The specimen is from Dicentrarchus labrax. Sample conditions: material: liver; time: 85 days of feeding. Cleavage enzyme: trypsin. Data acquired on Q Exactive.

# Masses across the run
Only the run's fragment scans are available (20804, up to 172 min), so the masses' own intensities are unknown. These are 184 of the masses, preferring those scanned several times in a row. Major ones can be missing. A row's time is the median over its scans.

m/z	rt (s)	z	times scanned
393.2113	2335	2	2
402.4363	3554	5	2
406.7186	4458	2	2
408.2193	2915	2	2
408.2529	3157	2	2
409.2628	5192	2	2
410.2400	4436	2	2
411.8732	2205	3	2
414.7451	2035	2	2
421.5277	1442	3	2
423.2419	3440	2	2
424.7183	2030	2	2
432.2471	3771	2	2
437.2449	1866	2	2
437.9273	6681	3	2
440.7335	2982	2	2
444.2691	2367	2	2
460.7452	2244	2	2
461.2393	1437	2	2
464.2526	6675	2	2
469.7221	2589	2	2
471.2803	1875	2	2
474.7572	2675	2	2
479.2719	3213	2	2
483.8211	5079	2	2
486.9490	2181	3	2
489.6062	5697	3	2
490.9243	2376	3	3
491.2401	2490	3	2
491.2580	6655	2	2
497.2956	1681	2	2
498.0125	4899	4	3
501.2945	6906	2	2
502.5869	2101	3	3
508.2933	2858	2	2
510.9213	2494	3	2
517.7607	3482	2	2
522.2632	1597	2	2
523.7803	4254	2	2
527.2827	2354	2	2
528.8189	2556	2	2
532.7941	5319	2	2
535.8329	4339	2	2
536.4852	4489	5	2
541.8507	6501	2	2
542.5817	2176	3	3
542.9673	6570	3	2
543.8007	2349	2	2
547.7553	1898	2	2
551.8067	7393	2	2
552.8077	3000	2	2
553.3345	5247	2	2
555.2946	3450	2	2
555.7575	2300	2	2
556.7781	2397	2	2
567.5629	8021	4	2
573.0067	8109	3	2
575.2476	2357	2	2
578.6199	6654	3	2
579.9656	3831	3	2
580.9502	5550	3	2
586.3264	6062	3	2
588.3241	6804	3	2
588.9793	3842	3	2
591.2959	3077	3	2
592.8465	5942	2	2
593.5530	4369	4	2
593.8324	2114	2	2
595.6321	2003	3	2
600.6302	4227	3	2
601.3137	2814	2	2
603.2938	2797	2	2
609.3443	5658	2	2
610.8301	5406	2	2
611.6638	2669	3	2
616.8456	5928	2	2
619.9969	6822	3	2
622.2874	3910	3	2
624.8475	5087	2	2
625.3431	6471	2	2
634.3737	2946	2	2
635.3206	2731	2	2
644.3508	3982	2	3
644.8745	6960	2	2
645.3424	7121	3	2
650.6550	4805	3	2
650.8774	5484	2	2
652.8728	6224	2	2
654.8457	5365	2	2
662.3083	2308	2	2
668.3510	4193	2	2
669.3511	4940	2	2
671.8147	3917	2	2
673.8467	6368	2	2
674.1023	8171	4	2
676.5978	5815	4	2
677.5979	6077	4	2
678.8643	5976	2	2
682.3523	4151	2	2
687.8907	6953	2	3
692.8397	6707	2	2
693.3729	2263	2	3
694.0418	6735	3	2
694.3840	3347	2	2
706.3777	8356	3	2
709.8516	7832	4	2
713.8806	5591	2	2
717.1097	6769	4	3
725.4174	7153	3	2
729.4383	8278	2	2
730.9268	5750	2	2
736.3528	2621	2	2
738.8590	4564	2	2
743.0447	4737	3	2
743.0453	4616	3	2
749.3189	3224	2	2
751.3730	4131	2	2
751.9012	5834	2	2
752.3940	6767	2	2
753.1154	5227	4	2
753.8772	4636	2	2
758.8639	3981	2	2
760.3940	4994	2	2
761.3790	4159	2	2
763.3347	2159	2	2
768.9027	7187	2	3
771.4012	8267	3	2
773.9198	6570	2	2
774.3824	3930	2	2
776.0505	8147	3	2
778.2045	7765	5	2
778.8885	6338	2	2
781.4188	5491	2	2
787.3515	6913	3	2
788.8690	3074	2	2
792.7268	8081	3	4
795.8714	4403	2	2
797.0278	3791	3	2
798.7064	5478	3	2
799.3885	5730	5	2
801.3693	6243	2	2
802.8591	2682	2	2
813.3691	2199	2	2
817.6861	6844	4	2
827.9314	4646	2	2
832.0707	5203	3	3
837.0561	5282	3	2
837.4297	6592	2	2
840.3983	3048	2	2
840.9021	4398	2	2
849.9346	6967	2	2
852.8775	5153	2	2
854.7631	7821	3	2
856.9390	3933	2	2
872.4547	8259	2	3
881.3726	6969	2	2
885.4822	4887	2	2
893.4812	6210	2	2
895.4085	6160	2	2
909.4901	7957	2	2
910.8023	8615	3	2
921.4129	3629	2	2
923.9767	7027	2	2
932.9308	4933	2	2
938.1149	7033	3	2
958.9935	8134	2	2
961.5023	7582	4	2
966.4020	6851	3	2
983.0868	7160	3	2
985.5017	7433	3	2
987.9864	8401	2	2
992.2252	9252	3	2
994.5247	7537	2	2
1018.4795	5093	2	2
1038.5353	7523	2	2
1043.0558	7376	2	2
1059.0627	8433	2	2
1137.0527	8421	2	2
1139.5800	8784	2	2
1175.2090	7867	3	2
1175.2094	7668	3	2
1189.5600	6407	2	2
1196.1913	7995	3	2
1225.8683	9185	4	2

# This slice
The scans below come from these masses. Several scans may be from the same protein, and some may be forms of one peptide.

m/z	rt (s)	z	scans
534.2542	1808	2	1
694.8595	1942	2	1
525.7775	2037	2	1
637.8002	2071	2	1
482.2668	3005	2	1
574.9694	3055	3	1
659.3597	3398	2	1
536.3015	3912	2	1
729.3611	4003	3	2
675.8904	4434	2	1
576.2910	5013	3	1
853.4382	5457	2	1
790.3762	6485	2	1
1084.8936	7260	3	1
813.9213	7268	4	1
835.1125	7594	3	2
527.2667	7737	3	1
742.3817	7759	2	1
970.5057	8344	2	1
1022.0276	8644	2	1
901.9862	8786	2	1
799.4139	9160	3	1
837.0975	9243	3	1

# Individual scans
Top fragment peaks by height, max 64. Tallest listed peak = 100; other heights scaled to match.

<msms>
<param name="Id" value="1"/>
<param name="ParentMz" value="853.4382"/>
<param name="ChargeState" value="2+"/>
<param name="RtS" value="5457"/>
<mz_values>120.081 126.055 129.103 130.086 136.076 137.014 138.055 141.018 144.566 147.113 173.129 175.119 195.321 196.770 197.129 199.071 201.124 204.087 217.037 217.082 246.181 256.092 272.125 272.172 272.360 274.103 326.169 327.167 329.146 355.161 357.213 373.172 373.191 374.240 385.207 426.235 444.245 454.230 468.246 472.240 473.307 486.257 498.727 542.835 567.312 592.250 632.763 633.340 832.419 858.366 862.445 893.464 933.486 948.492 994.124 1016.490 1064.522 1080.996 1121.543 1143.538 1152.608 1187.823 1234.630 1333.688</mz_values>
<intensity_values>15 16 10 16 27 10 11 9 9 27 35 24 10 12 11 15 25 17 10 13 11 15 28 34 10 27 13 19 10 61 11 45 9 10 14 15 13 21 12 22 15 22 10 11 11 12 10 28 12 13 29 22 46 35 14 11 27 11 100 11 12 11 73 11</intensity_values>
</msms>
Potential peptides:
#1 VGDTVLGMATQC[Carbamidomethyl]VQVK [0.99]
Source protein: Protein argonaute-2 (AGO2, A0A8C4ENB0)
Peak annotations:
1121.543  y10+
1234.630  y11+
355.161  b4-H2O+
933.486  y8+
373.172  b4+
173.129  internal TV-CO
862.445  y7+
272.125  b3+
633.340  y5+
147.113  y1+
274.103  internal GDT
1064.522  y9+
201.124  internal TV
472.240  b5+
454.230  b5-H2O+
130.086  y1-NH3+
473.307  y4+
256.092  internal GDT-H2O
199.071  internal DT-H2O
217.082  internal DT
444.245  a5+
567.312  b6-H2O+
246.181  y2+
1333.688  y12+
357.213  y3-NH3+
374.240  y3+
129.103  a2+
373.191  internal LGMA

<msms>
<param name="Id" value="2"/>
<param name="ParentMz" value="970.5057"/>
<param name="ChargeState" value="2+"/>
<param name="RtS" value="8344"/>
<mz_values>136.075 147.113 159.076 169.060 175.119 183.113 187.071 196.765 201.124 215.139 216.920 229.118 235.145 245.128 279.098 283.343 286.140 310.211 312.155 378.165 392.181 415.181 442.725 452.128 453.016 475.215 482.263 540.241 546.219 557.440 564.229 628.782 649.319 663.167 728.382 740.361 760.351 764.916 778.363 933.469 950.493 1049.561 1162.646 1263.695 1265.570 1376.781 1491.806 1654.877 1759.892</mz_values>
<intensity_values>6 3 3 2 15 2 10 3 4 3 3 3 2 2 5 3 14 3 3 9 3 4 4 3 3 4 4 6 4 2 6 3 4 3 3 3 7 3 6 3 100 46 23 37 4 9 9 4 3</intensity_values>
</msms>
Potential peptides:
#1 GEVYDITLVPISISYDR [0.99]
Source protein: Glyceronephosphate O-acyltransferase 2 (gnpat2, A0A8P4GG48)
Peak annotations:
950.493  y8+
1049.561  y9+
1263.695  y11+
1162.646  y10+
175.119  y1+
286.140  b3+
187.071  b2+
378.165  internal VYD
1376.781  y12+
1491.806  y13+
760.351  b7-H2O+
136.075  Y immonium
778.363  b7+
564.229  b5+
540.241  y4+
279.098  internal YD
201.124  internal IS
546.219  b5-H2O+
1654.877  y14+
740.361  y6+
933.469  y8-NH3+
229.118  internal EV
215.139  internal IT
159.076  a2+
392.181  internal EVY
310.211  internal LVP
169.060  b2-H2O+
183.113  internal IS-H2O

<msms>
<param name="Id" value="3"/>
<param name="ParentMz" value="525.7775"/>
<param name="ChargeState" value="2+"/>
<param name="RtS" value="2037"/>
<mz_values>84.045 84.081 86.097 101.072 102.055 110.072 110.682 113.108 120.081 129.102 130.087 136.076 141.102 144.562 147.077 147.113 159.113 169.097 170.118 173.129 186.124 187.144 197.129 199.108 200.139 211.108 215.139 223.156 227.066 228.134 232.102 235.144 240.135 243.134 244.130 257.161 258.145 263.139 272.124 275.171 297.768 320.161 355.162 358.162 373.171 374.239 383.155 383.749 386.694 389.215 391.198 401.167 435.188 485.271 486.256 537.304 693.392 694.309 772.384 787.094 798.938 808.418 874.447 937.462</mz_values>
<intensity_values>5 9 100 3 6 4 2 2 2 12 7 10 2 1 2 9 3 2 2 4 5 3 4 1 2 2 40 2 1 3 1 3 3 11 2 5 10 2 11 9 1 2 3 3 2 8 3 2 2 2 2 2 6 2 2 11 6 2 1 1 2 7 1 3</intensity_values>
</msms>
Potential peptides:
#1 LEDGVYVQK [0.99]
Source protein: High-affinity choline transporter 1 (A0A8C4FDN7)
Peak annotations:
86.097  L/I immonium
215.139  a2+
129.102  y1-H2O+
243.134  b2+
537.304  y4+
272.124  internal DGV
136.076  Y immonium
258.145  y2-NH3+
147.113  y1+
275.171  y2+
84.081  K-NH3 immonium
374.239  y3+
808.418  y7+
130.087  y1-NH3+
435.188  internal DGVY
693.392  y6+
102.055  E immonium
257.161  y2-H2O+
84.045  E-H2O immonium
228.134  internal VQ
937.462  y8+
358.162  b3+
101.072  Q immonium
235.144  internal VY-CO
320.161  internal GVY
391.198  internal YVQ
200.139  internal VQ-CO
263.139  internal VY
401.167  internal EDGV

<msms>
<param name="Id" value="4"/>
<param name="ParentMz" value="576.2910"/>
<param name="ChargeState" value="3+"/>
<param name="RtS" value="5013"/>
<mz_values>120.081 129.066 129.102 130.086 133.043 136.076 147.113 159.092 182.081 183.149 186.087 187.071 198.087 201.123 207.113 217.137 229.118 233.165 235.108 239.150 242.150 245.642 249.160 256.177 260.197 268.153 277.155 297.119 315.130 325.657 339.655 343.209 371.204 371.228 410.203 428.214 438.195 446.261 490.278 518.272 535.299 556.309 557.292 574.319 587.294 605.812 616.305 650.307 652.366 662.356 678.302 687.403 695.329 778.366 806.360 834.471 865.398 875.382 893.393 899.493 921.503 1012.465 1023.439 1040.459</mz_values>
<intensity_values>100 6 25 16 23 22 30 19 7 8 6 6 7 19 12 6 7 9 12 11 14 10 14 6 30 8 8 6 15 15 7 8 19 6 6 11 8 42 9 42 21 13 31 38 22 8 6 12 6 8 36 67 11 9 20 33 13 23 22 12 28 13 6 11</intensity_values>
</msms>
Potential peptides:
#1 VRDFC[Carbamidomethyl]QSFLQGELK [0.99]
Source protein: Endoplasmic reticulum resident protein 27 (LOC127354596, A0A8C4F509)
Peak annotations:
120.081  b2-NH3++
687.403  y6+
446.261  y4+
518.272  b4+
574.319  y5+
678.302  b5+
834.471  y7+
557.292  y5-NH3+
260.197  y2+
147.113  y1+
921.503  y8+
129.102  y1-H2O+
133.043  C(cam) immonium
875.382  b7-H2O+
893.393  b7+
806.360  b6+
371.204  b3+
130.086  y1-NH3+
315.130  internal QGE
242.150  internal LQ
556.309  y5-H2O+
1012.465  a8+
865.398  a7+
650.307  a5+
235.108  internal SF
207.113  internal SF-CO
1040.459  b8+
239.150  b2-NH3+
428.214  internal LQGE
490.278  a4+
778.366  a6+
343.209  a3+
438.195  b7-H2O++
339.655  b5++
297.119  internal QGE-H2O
1023.439  b8-NH3+
371.228  y3-H2O+
256.177  b2+
186.087  internal QG
187.071  internal GE

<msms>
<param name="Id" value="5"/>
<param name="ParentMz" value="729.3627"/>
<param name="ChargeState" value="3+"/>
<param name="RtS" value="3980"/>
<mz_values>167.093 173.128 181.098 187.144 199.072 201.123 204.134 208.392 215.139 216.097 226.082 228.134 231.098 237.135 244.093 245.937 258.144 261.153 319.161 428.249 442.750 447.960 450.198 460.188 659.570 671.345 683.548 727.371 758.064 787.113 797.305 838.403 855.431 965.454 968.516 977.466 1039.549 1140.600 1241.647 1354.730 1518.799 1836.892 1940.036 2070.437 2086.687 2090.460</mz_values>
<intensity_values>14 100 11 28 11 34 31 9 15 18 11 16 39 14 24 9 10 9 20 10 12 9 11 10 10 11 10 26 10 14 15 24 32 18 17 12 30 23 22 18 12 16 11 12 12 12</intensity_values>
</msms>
Potential peptides:
#1 LTNENMELTTAIQSEQHVK [0.90]
Source protein: Golgin A2 (golga2, A0A8C4DBS6)
Peak annotations:
855.431  y7+
1039.549  y9+
187.144  a2+
727.371  y6+
838.403  y7-NH3+
1140.600  y10+
1241.647  y11+
1354.730  y12+
968.516  y8+
215.139  b2+
977.466  y17-H2O++

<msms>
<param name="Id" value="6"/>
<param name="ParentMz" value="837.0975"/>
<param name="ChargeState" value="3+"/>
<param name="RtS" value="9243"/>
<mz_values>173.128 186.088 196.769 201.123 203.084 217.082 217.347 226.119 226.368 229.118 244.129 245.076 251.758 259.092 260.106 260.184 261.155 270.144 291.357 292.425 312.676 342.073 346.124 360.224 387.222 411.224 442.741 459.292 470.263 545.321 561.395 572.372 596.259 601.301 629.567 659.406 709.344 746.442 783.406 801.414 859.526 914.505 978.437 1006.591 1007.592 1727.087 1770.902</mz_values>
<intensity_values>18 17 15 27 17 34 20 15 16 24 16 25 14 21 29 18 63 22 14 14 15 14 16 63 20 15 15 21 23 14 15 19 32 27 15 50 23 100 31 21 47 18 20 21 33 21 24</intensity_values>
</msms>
Potential peptides:
#1 MAGLLDLSIDESEEFLSSLVVNK [0.99]
Source protein: 26S proteasome non-ATPase regulatory subunit 12 (psmd12, A0A8C4HCX3)
Peak annotations:
746.442  y7+
261.155  y2+
360.224  y3+
659.406  y6+
859.526  y8+
217.082  internal ES
783.406  b8-H2O+
260.106  b3+
201.123  internal LS
601.301  b6+
245.076  internal DE
229.118  internal LD
1006.591  y9+
801.414  b8+
459.292  y4+
259.092  internal EE
387.222  internal SSLV
572.372  y5+
914.505  b9+
173.128  internal LS-CO
203.084  b2+
346.124  internal ESE
244.129  y2-NH3+

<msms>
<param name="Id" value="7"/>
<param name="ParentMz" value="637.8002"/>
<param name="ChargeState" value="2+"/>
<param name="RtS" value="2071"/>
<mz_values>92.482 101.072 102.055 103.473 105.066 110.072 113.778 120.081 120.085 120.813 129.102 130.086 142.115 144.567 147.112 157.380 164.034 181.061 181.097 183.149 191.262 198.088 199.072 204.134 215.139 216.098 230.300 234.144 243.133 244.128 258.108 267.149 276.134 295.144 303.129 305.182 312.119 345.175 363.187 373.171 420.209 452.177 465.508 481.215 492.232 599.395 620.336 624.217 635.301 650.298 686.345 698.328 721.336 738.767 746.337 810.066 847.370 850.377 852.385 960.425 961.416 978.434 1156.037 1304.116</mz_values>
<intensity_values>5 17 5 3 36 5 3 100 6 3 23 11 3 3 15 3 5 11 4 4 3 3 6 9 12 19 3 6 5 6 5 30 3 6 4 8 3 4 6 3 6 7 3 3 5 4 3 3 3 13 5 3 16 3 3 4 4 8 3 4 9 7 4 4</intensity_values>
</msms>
Potential peptides:
#1 FFQEAGTEESK via the M+2 peak [0.90]
Source protein: 26S proteasome non-ATPase regulatory subunit 12 (psmd12, A0A8C4HCX3)
Peak annotations:
120.081  F immonium
267.149  a2+
129.102  y1-H2O+
101.072  Q immonium
721.336  y7+
147.112  y1+
650.298  y6+
130.086  y1-NH3+
961.416  y9-NH3+
850.377  y8+
978.434  y9+
234.144  y2+
295.144  b2+
363.187  y3+
102.055  E immonium
258.108  internal QE
492.232  y4+
960.425  y9-H2O+
345.175  y3-H2O+
276.134  internal FQ

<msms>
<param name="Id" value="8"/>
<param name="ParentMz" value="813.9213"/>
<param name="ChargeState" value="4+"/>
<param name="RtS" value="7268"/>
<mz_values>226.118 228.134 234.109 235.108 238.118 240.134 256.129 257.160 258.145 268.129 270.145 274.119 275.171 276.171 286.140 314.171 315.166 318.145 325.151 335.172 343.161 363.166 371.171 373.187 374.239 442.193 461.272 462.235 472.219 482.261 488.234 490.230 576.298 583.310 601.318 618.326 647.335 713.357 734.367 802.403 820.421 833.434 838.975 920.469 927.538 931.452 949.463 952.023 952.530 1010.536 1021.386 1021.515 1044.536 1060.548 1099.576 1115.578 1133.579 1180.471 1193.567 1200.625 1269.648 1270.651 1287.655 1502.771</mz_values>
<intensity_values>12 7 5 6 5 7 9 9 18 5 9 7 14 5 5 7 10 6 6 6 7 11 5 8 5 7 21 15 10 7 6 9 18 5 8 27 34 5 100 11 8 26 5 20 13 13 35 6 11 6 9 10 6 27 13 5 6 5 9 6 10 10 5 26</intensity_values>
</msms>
Potential peptides:
#1 FSGAVSSLAELAPGTSFKPVLGDTSVSADSVQK [0.99]
Source protein: 2-oxoadipate dehydrogenase complex component E1 (A0A8C4IHJ2)
Peak annotations:
734.367  y7+
949.463  b10+
647.335  y6+
1060.548  y21++
618.326  internal PGTSFK
833.434  y8+
1502.771  y15+
461.272  y4+
920.469  y9+
576.298  y5+
258.145  y2-NH3+
462.235  b5+
275.171  y2+
931.452  b10-H2O+
226.118  internal APG
363.166  b4+
802.403  b9-H2O+
1270.651  b14-H2O+ M+1
1269.648  b14-H2O+
315.166  y6-H2O++
1021.515  y10+
257.160  y2-H2O+
256.129  internal PGT
1193.567  y12+
490.230  internal PGTSF
820.421  b9+
343.161  internal PGTS
274.119  b3-H2O+
228.134  internal VQ
314.171  internal LAE
482.261  internal PVLGD
335.172  a4+
1133.579  b12+
1044.536  b11-H2O+
235.108  b2+
1287.655  b14+
583.310  internal PVLGDT
1115.578  b12-H2O+
276.171  internal FK
238.118  internal PGT-H2O
286.140  internal LGD
374.239  y3+

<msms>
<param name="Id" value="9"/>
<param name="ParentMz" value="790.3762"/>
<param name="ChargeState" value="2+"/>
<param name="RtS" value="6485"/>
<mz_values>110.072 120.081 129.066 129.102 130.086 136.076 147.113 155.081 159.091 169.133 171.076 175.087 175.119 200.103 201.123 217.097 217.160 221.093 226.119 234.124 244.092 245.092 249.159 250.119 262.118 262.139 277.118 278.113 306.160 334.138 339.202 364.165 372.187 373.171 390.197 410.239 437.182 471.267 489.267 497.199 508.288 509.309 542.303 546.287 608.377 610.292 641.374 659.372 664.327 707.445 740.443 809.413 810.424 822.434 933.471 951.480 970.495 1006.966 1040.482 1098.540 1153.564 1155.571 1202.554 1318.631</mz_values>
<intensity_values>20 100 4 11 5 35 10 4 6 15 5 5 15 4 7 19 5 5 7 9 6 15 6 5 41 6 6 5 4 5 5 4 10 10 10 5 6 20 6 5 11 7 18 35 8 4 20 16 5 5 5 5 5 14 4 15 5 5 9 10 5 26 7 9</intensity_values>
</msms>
Potential peptides: no reliable match

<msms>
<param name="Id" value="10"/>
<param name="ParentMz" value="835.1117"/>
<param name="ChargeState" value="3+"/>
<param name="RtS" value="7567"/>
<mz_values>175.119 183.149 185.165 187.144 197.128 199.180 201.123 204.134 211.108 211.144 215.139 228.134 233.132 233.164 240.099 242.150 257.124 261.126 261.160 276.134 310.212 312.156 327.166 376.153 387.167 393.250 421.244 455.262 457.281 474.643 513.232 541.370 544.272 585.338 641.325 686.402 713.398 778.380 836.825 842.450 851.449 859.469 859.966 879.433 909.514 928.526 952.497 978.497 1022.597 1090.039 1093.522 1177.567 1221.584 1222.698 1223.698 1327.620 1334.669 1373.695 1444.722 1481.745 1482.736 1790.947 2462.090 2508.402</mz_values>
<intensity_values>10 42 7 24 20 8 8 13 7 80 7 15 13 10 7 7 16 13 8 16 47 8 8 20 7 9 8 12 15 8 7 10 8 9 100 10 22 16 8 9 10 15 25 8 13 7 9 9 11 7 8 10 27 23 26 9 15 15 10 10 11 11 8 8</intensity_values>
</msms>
Potential peptides:
#1 PLVFQQPVIFLGADVTHPPAGDGK [0.90]
Source protein: Protein argonaute-2 (AGO2, A0A8C4ENB0)
Peak annotations:
641.325  y7+
211.144  b2+
310.212  b3+
183.149  a2+
1221.584  y13+
713.398  b6+
197.128  internal PV
778.380  y8+
276.134  internal FQ
257.124  internal QQ
457.281  b4+
1334.669  y14+
204.134  y2+
909.514  b8+
1482.736  y15+ M+1
1790.947  y18+
1022.597  b9+
233.164  internal IF-CO
1481.745  y15+
585.338  b5+
978.497  y10+
201.123  internal VT
879.433  y9+
544.272  y6+
1093.522  y11+
261.160  internal IF
242.150  internal LGA

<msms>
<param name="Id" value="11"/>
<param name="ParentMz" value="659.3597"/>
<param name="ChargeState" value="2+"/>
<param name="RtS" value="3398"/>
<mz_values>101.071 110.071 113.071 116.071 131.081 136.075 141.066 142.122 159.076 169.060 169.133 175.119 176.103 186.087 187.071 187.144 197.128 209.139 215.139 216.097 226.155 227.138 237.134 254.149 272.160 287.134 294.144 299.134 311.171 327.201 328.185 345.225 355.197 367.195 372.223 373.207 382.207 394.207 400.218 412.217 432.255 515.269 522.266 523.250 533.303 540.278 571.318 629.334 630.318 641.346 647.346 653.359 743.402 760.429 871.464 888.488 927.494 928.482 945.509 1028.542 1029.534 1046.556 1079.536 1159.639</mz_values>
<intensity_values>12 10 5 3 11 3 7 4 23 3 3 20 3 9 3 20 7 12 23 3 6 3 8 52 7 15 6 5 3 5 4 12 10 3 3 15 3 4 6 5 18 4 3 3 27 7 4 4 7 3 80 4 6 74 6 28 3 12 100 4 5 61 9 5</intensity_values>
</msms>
Potential peptides:
#1 GTLTGQLNTSGLR [0.99]
Source protein: 2-oxoadipate dehydrogenase complex component E1 (A0A8C4IHJ2)
Peak annotations:
945.509  y9+
647.346  y6+
760.429  y7+
1046.556  y10+
254.149  b3-H2O+
888.488  y8+
533.303  y5+
215.139  internal TL
159.076  b2+
175.119  y1+
187.144  internal TL-CO
432.255  y4+
287.134  internal TGQ
373.207  b4+
101.071  Q immonium
928.482  y9-NH3+
345.225  y3+
131.081  a2+
355.197  b4-H2O+
186.087  internal GQ
141.066  b2-H2O+
272.160  b3+
630.318  y6-NH3+
197.128  internal TL-H2O
540.278  b6-H2O+
871.464  y8-NH3+
743.402  y7-NH3+
400.218  internal LTGQ
1029.534  y10-NH3+
412.217  b5-H2O+
1159.639  y11+
1028.542  y10-H2O+
515.269  y10-NH3++
571.318  y11-H2O++
629.334  y6-H2O+
653.359  b7-H2O+
927.494  y9-H2O+
216.097  internal NT

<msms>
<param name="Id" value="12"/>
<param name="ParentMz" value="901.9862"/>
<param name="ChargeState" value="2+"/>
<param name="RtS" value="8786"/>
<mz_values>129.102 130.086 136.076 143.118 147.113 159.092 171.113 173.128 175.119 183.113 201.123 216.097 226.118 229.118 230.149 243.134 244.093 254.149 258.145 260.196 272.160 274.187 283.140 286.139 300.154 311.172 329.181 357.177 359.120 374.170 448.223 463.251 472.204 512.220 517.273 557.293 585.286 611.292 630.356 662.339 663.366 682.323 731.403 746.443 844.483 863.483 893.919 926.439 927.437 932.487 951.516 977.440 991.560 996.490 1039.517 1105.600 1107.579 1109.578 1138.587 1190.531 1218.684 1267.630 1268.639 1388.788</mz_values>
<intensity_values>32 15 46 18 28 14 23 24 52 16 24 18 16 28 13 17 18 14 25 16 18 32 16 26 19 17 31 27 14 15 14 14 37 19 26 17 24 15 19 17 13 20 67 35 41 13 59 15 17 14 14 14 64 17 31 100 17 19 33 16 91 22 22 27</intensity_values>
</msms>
Potential peptides:
#1 LDADGLLNFITINEVR [0.99]
Source protein: Endoplasmic reticulum resident protein 27 (LOC127354596, A0A8C4F509)
Peak annotations:
1105.600  y9+
1218.684  y10+
731.403  y6+
991.560  y8+
175.119  y1+
844.483  y7+
472.204  b5+
274.187  y2+
329.181  internal TIN
229.118  b2+
357.177  internal INE
1388.788  y12+
517.273  y4+
286.139  internal DGL
585.286  b6+
201.123  a2+
171.113  internal GL
630.356  y5+
300.154  b3+
143.118  internal GL-CO
244.093  internal NE
216.097  internal NE-CO
272.160  a3+
557.293  a6+
311.172  internal TIN-H2O
359.120  internal DADG

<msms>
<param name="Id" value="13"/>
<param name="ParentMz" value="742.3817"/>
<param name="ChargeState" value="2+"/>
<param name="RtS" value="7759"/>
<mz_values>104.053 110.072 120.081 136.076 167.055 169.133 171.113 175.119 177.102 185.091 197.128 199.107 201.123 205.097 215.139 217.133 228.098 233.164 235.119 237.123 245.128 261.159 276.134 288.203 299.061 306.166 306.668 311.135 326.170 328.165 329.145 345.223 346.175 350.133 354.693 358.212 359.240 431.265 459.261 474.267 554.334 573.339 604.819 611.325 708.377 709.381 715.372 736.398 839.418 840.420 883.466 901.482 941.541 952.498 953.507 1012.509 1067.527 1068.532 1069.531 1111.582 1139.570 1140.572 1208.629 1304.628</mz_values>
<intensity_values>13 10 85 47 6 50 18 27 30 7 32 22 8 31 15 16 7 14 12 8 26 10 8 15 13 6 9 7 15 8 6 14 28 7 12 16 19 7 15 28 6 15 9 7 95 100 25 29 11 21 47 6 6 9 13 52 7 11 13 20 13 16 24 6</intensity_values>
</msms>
Potential peptides:
#1 GFAPVEFYVEGLR [0.99]
Source protein: Glyceronephosphate O-acyltransferase 2 (gnpat2, A0A8P4GG48)
Peak annotations:
120.081  F immonium
1012.509  y8+
136.076  Y immonium
883.466  y7+
205.097  b2+
177.102  a2+
736.398  y6+
474.267  y4+
175.119  y1+
1208.629  y10+
1111.582  y9+
573.339  y5+
326.170  internal PVE
288.203  y2+
345.223  y3+
604.819  y10++
276.134  b3+

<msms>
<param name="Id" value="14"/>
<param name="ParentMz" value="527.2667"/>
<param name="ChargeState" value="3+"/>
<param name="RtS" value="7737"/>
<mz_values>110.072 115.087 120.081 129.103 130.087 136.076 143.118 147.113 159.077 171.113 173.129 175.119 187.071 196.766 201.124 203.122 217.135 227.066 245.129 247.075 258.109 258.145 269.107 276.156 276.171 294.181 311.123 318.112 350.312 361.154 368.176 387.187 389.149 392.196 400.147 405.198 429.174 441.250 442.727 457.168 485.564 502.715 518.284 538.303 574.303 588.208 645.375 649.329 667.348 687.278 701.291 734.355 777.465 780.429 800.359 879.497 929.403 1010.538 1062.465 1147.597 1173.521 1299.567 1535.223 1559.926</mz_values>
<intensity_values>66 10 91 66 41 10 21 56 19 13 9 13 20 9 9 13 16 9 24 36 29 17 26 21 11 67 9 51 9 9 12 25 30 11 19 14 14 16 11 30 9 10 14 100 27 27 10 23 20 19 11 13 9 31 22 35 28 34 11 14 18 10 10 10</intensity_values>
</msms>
Potential peptides:
#1 LGMMHMVLEPFFK [0.99]
Source protein: Glyceronephosphate O-acyltransferase 2 (gnpat2, A0A8P4GG48)
Peak annotations:
538.303  y4+
120.081  F immonium
294.181  y2+
129.103  y1-H2O+
110.072  H immonium
147.113  y1+
130.087  y1-NH3+
879.497  y7+
1010.538  y8+
780.429  y6+
457.168  internal GMMH
574.303  y9++
269.107  internal MH
245.129  internal PF
649.329  y5-H2O+
800.359  b7+
143.118  a2+
667.348  y5+
400.147  internal MMH
217.135  internal PF-CO
441.250  y3+
1147.597  y9+
171.113  b2+
368.176  internal HMV
701.291  b6+
276.171  y2-H2O+
392.196  internal PFF

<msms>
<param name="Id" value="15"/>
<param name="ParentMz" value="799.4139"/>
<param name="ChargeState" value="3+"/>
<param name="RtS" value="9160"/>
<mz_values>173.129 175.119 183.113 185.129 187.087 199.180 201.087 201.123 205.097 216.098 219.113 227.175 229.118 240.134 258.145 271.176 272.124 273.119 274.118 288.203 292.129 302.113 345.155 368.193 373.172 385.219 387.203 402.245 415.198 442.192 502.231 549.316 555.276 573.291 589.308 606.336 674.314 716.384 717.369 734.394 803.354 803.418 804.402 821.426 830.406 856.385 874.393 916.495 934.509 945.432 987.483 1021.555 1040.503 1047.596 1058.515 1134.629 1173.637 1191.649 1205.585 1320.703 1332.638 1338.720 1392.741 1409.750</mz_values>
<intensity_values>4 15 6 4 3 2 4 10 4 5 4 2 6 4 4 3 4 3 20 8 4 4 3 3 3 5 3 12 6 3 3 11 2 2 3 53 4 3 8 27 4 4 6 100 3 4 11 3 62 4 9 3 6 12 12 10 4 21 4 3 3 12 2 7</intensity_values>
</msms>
Potential peptides:
#1 LDWSTAEALAFGSLLSQGFNIR [0.99]
Source protein: 2-oxoadipate dehydrogenase complex component E1 (A0A8C4IHJ2)
Peak annotations:
821.426  y7+
934.509  y8+
606.336  y5+
734.394  y6+
1191.649  y11+
274.118  internal WS
175.119  y1+
1338.720  y12+
402.245  y3+
1058.515  b10+
1047.596  y9+
874.393  b8+
549.316  y4+
201.123  a2+
1134.629  y10+
987.483  b9+
717.369  y6-NH3+
288.203  y2+
1409.750  y13+
229.118  b2+
415.198  b3+
804.402  y7-NH3+
1040.503  b10-H2O+
216.098  internal SQ
385.219  y3-NH3+
205.097  internal FG
1173.637  y11-H2O+
803.354  b7+
292.129  internal FGS
856.385  b8-H2O+
240.134  internal GSL-H2O
258.145  internal GSL
219.113  internal AF
272.124  internal AEA
201.087  internal AE
674.314  b6+
1205.585  b11+
185.129  internal AL
302.113  internal DW
803.418  y7-H2O+
1320.703  y12-H2O+
273.119  internal SQG
387.203  a3+
502.231  b4+
373.172  internal TAEA
916.495  y8-H2O+
271.176  y2-NH3+
589.308  y5-NH3+
227.175  internal LL
199.180  internal LL-CO

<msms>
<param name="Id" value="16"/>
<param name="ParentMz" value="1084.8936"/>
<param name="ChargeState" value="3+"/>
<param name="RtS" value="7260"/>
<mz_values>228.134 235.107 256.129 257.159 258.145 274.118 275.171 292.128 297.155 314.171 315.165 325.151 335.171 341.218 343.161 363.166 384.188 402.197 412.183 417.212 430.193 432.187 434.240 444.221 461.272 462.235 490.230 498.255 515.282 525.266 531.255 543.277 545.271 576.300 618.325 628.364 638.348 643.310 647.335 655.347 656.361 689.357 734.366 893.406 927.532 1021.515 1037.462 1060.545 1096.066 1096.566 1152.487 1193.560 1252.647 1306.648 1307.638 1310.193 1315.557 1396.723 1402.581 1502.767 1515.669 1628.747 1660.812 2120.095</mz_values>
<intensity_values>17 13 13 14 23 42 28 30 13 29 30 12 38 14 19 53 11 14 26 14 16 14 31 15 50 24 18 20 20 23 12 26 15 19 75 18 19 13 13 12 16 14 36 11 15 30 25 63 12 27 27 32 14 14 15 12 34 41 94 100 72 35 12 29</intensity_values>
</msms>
The same neutral mass as scan 8, in a different charge state and at about the same time. Recurring here: scan 8's y4+, y5+, y6+, y7+, y10+, y12+, y15+ and y21++.
Potential peptides:
#1 FSGAVSSLAELAPGTSFKPVLGDTSVSADSVQK [0.99]
Source protein: 2-oxoadipate dehydrogenase complex component E1 (A0A8C4IHJ2)
Peak annotations:
1502.767  y15+
618.325  internal PGTSFK
1060.545  y21++
363.166  b4+
461.272  y4+
274.118  b3-H2O+
335.171  a4+
734.366  y7+
1193.560  y12+
434.240  a5+
1021.515  y10+
315.165  y6-H2O++
292.128  b3+
2120.095  y21+
314.171  internal LAE
275.171  y2+
1096.566  y22++ M+1
462.235  b5+
258.145  y2-NH3+
576.300  y5+
343.161  internal PGTS
490.230  internal PGTSF
228.134  internal VQ
430.193  internal DSVQ
444.221  b5-H2O+
1252.647  y25++
257.159  y2-H2O+
1306.648  y13+
256.129  internal PGT
235.107  b2+
647.335  y6+
1096.066  y22++
531.255  b6-H2O+

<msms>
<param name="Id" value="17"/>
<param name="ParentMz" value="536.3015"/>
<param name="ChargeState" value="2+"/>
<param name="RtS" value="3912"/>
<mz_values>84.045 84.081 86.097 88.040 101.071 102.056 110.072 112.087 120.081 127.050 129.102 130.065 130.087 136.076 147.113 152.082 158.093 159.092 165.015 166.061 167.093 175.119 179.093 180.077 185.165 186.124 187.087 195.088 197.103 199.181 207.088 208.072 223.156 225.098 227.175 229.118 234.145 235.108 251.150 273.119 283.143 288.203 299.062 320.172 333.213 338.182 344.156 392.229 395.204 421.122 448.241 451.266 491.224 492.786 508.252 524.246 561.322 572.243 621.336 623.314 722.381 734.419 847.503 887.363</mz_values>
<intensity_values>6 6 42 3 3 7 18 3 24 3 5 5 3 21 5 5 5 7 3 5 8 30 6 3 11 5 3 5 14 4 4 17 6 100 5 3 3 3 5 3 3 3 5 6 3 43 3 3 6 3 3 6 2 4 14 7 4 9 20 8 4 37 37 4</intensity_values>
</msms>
Potential peptides:
#1 SHLLLFADR [0.99]
Source protein: Endoplasmic reticulum resident protein 27 (LOC127354596, A0A8C4F509)
Peak annotations:
225.098  b2+
338.182  b3+
86.097  L/I immonium
734.419  y6+
847.503  y7+
175.119  y1+
120.081  F immonium
621.336  y5+
110.072  H immonium
508.252  y4+
197.103  a2+
320.172  b3-H2O+
451.266  b4+
223.156  internal HL-CO
227.175  internal LL
158.093  y1-NH3+
251.150  internal HL
207.088  b2-H2O+
199.181  internal LL-CO
492.786  y8++
112.087  R-NH3 immonium
344.156  y3-NH3+
88.040  D immonium
273.119  y2-NH3+
491.224  y4-NH3+
Apparently also in the isolation window: RDNGEWEVVEGYR (3+), giving y3+ 395.204, y4+ 524.246, b5+ 572.243, y5+ 623.314, y6+ 722.381, b7+ 887.363

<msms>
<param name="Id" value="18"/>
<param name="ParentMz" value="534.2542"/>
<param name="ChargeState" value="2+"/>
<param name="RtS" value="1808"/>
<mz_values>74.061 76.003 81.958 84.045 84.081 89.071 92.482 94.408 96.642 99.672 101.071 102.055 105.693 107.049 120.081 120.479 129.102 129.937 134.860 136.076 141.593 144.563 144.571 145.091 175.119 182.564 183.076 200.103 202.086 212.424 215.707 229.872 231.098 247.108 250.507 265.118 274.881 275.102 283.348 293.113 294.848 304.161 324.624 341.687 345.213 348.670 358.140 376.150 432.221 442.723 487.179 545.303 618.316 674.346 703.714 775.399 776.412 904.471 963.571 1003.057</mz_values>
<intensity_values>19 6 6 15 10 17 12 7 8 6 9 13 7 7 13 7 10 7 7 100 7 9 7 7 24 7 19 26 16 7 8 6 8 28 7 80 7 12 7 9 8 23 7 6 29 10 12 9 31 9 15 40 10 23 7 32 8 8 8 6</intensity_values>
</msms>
Potential peptides:
#1 EYTELQER [0.99]
Source protein: Endoplasmic reticulum resident protein 27 (LOC127354596, A0A8C4F509)
Peak annotations:
136.076  Y immonium
265.118  a2+
545.303  y4+
775.399  y6+
432.221  y3+
175.119  y1+
304.161  y2+
674.346  y5+
74.061  T immonium
84.045  E-H2O immonium
102.055  a1+
275.102  b2-H2O+
101.071  Q immonium
376.150  b3-H2O+
293.113  b2+
231.098  internal TE

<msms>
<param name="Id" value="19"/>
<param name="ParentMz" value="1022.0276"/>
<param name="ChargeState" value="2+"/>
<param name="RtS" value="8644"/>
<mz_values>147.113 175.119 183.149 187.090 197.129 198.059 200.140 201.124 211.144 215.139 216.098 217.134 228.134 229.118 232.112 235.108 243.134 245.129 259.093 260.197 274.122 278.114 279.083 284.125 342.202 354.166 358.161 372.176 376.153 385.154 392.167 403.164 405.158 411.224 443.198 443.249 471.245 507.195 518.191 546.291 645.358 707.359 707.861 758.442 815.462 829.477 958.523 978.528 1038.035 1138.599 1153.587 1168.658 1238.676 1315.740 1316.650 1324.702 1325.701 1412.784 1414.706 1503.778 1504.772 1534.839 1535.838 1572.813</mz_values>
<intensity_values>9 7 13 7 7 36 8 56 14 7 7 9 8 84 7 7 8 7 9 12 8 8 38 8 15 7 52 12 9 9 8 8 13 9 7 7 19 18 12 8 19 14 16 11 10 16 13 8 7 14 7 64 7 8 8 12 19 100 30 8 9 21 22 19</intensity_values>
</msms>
Potential peptides:
#1 VEELC[Carbamidomethyl]PFPLEALQQELK [0.99]
Source protein: 2-oxoadipate dehydrogenase complex component E1 (A0A8C4IHJ2)
Peak annotations:
1412.784  y12+
229.118  b2+
1168.658  y10+
201.124  a2+
358.161  b3+
645.358  y5+
471.245  b4+
1572.813  y13+
829.477  y7+
211.144  internal PL
183.149  internal PL-CO
405.158  internal C[Carbamidomethyl]PF
958.523  y8+
372.176  internal EEL
260.197  y2+
758.442  y6+
147.113  y1+
259.093  internal EE
217.134  internal PF-CO
411.224  internal PLEA
385.154  internal ELC[Carbamidomethyl]-H2O
243.134  internal EL
274.122  internal LC[Carbamidomethyl]
403.164  internal ELC[Carbamidomethyl]
354.166  internal EEL-H2O
245.129  internal PF
215.139  internal EL-CO
443.249  a4+

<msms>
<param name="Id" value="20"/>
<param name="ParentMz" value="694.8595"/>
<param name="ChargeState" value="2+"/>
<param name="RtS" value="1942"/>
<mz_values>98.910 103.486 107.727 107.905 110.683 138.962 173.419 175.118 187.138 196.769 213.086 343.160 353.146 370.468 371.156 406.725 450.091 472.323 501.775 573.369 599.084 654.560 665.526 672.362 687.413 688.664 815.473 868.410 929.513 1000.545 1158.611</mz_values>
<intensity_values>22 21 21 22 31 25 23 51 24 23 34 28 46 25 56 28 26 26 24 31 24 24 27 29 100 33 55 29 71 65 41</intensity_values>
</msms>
Potential peptides:
#1 ETSAANQNTALIR [0.99]
Source protein: 2-oxoadipate dehydrogenase complex component E1 (A0A8C4IHJ2)
Peak annotations:
687.413  y6+
929.513  y8+
1000.545  y9+
371.156  b4-H2O+
815.473  y7+
175.118  y1+
1158.611  y11+
213.086  b2-H2O+
573.369  y5+
472.323  y4+

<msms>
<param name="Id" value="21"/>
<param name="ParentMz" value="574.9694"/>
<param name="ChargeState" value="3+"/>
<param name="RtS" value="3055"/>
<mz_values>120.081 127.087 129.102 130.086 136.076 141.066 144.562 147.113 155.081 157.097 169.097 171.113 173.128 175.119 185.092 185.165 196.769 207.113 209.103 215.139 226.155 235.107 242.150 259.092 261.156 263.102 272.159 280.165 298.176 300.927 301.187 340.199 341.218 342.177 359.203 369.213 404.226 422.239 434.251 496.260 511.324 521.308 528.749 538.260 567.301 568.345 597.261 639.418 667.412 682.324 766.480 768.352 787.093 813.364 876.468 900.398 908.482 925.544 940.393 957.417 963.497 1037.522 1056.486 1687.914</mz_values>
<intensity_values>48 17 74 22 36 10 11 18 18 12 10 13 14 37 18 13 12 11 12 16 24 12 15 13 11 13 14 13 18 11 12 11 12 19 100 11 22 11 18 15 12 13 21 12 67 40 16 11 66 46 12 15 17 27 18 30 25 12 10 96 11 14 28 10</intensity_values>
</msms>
Potential peptides:
#1 KPSIAAVVGSMDAHPSR [0.99]
Source protein: Protein argonaute-2 (AGO2, A0A8C4ENB0)
Peak annotations:
359.203  y3+
957.417  y9+
567.301  y5+
667.412  b7+
682.324  y6+
568.345  b6+
175.119  y1+
900.398  y8+
1056.486  y10+
813.364  y7+
226.155  b2+
528.749  y10++
342.177  y3-NH3+
185.092  internal PS
298.176  internal PSI
242.150  internal AAV
496.260  y4+
272.159  internal SIA
171.113  internal AV
280.165  internal PSI-H2O
766.480  b8+
209.103  internal AH
157.097  b3++
341.218  internal AAVV
369.213  internal PSIA
639.418  a7+
940.393  y9-NH3+

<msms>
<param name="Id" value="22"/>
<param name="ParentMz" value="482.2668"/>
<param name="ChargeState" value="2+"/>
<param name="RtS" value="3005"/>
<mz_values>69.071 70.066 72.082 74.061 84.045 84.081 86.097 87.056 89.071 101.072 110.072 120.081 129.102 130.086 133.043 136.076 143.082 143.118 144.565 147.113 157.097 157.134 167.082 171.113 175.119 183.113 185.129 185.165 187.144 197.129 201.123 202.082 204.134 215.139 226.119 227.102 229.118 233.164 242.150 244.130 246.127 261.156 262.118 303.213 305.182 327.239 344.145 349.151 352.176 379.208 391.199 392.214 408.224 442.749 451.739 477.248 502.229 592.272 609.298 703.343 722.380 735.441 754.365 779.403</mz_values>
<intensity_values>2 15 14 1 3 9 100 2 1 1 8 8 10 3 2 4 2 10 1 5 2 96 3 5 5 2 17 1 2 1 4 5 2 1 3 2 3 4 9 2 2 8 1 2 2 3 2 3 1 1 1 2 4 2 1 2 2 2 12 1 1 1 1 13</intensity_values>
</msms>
Potential peptides:
#1 AIGISNFNK [0.99]
Source protein: aldose reductase (LOC127359132, A0A8C4I0I2)
Peak annotations:
86.097  L/I immonium
157.134  a2+
185.129  b2+
779.403  y7+
609.298  y5+
129.102  y1-H2O+
143.118  internal IG-CO
242.150  b3+
84.081  K-NH3 immonium
120.081  F immonium
261.156  y2+
202.082  internal SN
147.113  y1+
171.113  internal IG
408.224  y3+
201.123  internal IS
130.086  y1-NH3+
349.151  internal SNF
244.130  y2-NH3+
183.113  internal IS-H2O
592.272  y5-NH3+
87.056  N immonium
262.118  internal NF
391.199  y3-NH3+
722.380  y6+

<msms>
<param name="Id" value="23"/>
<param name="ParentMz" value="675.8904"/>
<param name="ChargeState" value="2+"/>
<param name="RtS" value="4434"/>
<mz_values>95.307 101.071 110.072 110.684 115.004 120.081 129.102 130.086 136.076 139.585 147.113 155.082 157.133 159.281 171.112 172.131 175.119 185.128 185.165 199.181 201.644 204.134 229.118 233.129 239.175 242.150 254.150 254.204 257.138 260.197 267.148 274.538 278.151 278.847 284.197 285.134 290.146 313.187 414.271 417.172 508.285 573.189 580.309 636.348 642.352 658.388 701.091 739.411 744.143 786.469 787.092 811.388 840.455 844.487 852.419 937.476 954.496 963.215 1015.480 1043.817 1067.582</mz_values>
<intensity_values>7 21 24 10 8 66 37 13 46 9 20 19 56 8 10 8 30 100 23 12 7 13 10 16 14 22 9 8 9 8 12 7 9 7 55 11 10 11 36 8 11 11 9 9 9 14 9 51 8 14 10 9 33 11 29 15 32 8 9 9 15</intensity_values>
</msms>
Potential peptides:
#1 AIVINTPNNPLGK [0.99]
Source protein: Aminotransferase class I/classII large domain-containing protein (LOC127370270, A0A8C4GDQ4)
Peak annotations:
185.128  b2+
157.133  a2+
284.197  b3+
739.411  y7+
129.102  y1-H2O+
414.271  y4+
840.455  y8+
954.496  y9+
147.113  y1+
937.476  y9-NH3+
1067.582  y10+
130.086  y1-NH3+
204.134  y2+
642.352  y6+

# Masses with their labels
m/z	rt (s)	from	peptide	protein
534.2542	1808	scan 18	EYTELQER	Endoplasmic reticulum resident protein 27 (A0A8C4F509)
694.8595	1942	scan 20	ETSAANQNTALIR	2-oxoadipate dehydrogenase complex component E1 (A0A8C4IHJ2)
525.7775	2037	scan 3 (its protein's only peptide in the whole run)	LEDGVYVQK	High-affinity choline transporter 1 (A0A8C4FDN7) (rests on one peptide)
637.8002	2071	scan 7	FFQEAGTEESK via the M+2 peak	psmd12
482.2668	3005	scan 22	AIGISNFNK	aldose reductase (A0A8C4I0I2)
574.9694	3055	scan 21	KPSIAAVVGSMDAHPSR	AGO2
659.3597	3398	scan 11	GTLTGQLNTSGLR	2-oxoadipate dehydrogenase complex component E1 (A0A8C4IHJ2)
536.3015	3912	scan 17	SHLLLFADR	Endoplasmic reticulum resident protein 27 (A0A8C4F509)
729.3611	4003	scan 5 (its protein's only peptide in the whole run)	LTNENMELTTAIQSEQHVK	golga2 (rests on one peptide)
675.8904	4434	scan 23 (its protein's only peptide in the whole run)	AIVINTPNNPLGK	Aminotransferase class I/classII large domain-containing protein (A0A8C4GDQ4) (rests on one peptide)
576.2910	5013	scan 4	VRDFC[Carbamidomethyl]QSFLQGELK	Endoplasmic reticulum resident protein 27 (A0A8C4F509)
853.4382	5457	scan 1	VGDTVLGMATQC[Carbamidomethyl]VQVK	AGO2
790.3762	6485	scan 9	unlabelled	-
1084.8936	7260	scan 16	FSGAVSSLAELAPGTSFKPVLGDTSVSADSVQK	2-oxoadipate dehydrogenase complex component E1 (A0A8C4IHJ2)
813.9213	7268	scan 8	FSGAVSSLAELAPGTSFKPVLGDTSVSADSVQK	2-oxoadipate dehydrogenase complex component E1 (A0A8C4IHJ2)
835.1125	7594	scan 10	PLVFQQPVIFLGADVTHPPAGDGK	AGO2
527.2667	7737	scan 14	LGMMHMVLEPFFK	gnpat2
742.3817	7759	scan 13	GFAPVEFYVEGLR	gnpat2
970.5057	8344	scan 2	GEVYDITLVPISISYDR	gnpat2
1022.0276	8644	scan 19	VEELC[Carbamidomethyl]PFPLEALQQELK	2-oxoadipate dehydrogenase complex component E1 (A0A8C4IHJ2)
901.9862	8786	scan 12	LDADGLLNFITINEVR	Endoplasmic reticulum resident protein 27 (A0A8C4F509)
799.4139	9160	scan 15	LDWSTAEALAFGSLLSQGFNIR	2-oxoadipate dehydrogenase complex component E1 (A0A8C4IHJ2)
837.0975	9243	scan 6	MAGLLDLSIDESEEFLSSLVVNK	psmd12

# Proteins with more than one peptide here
- Scans 1, 10 and 21: 3 peptides of Protein argonaute-2 (AGO2, A0A8C4ENB0). These scans cover residues 579-594 and 628-668 of its 903 residues.
- Scans 2, 13 and 14: 3 peptides of Glyceronephosphate O-acyltransferase 2 (gnpat2, A0A8P4GG48). These scans cover residues 218-230 and 241-270 of its 678 residues.
- Scans 4, 12, 17 and 18: 4 peptides of Endoplasmic reticulum resident protein 27 (LOC127354596, A0A8C4F509). These scans cover residues 110-125, 145-153, 157-164 and 228-241 of its 254 residues.
- Scans 6 and 7: 2 peptides of 26S proteasome non-ATPase regulatory subunit 12 (psmd12, A0A8C4HCX3). These scans cover residues 213-223 and 378-400 of its 456 residues.
- Scans 8, 11, 15, 16, 19 and 20: 5 peptides of 2-oxoadipate dehydrogenase complex component E1 (A0A8C4IHJ2). These scans cover residues 101-113, 576-597, 779-811 and 828-857 of its 925 residues.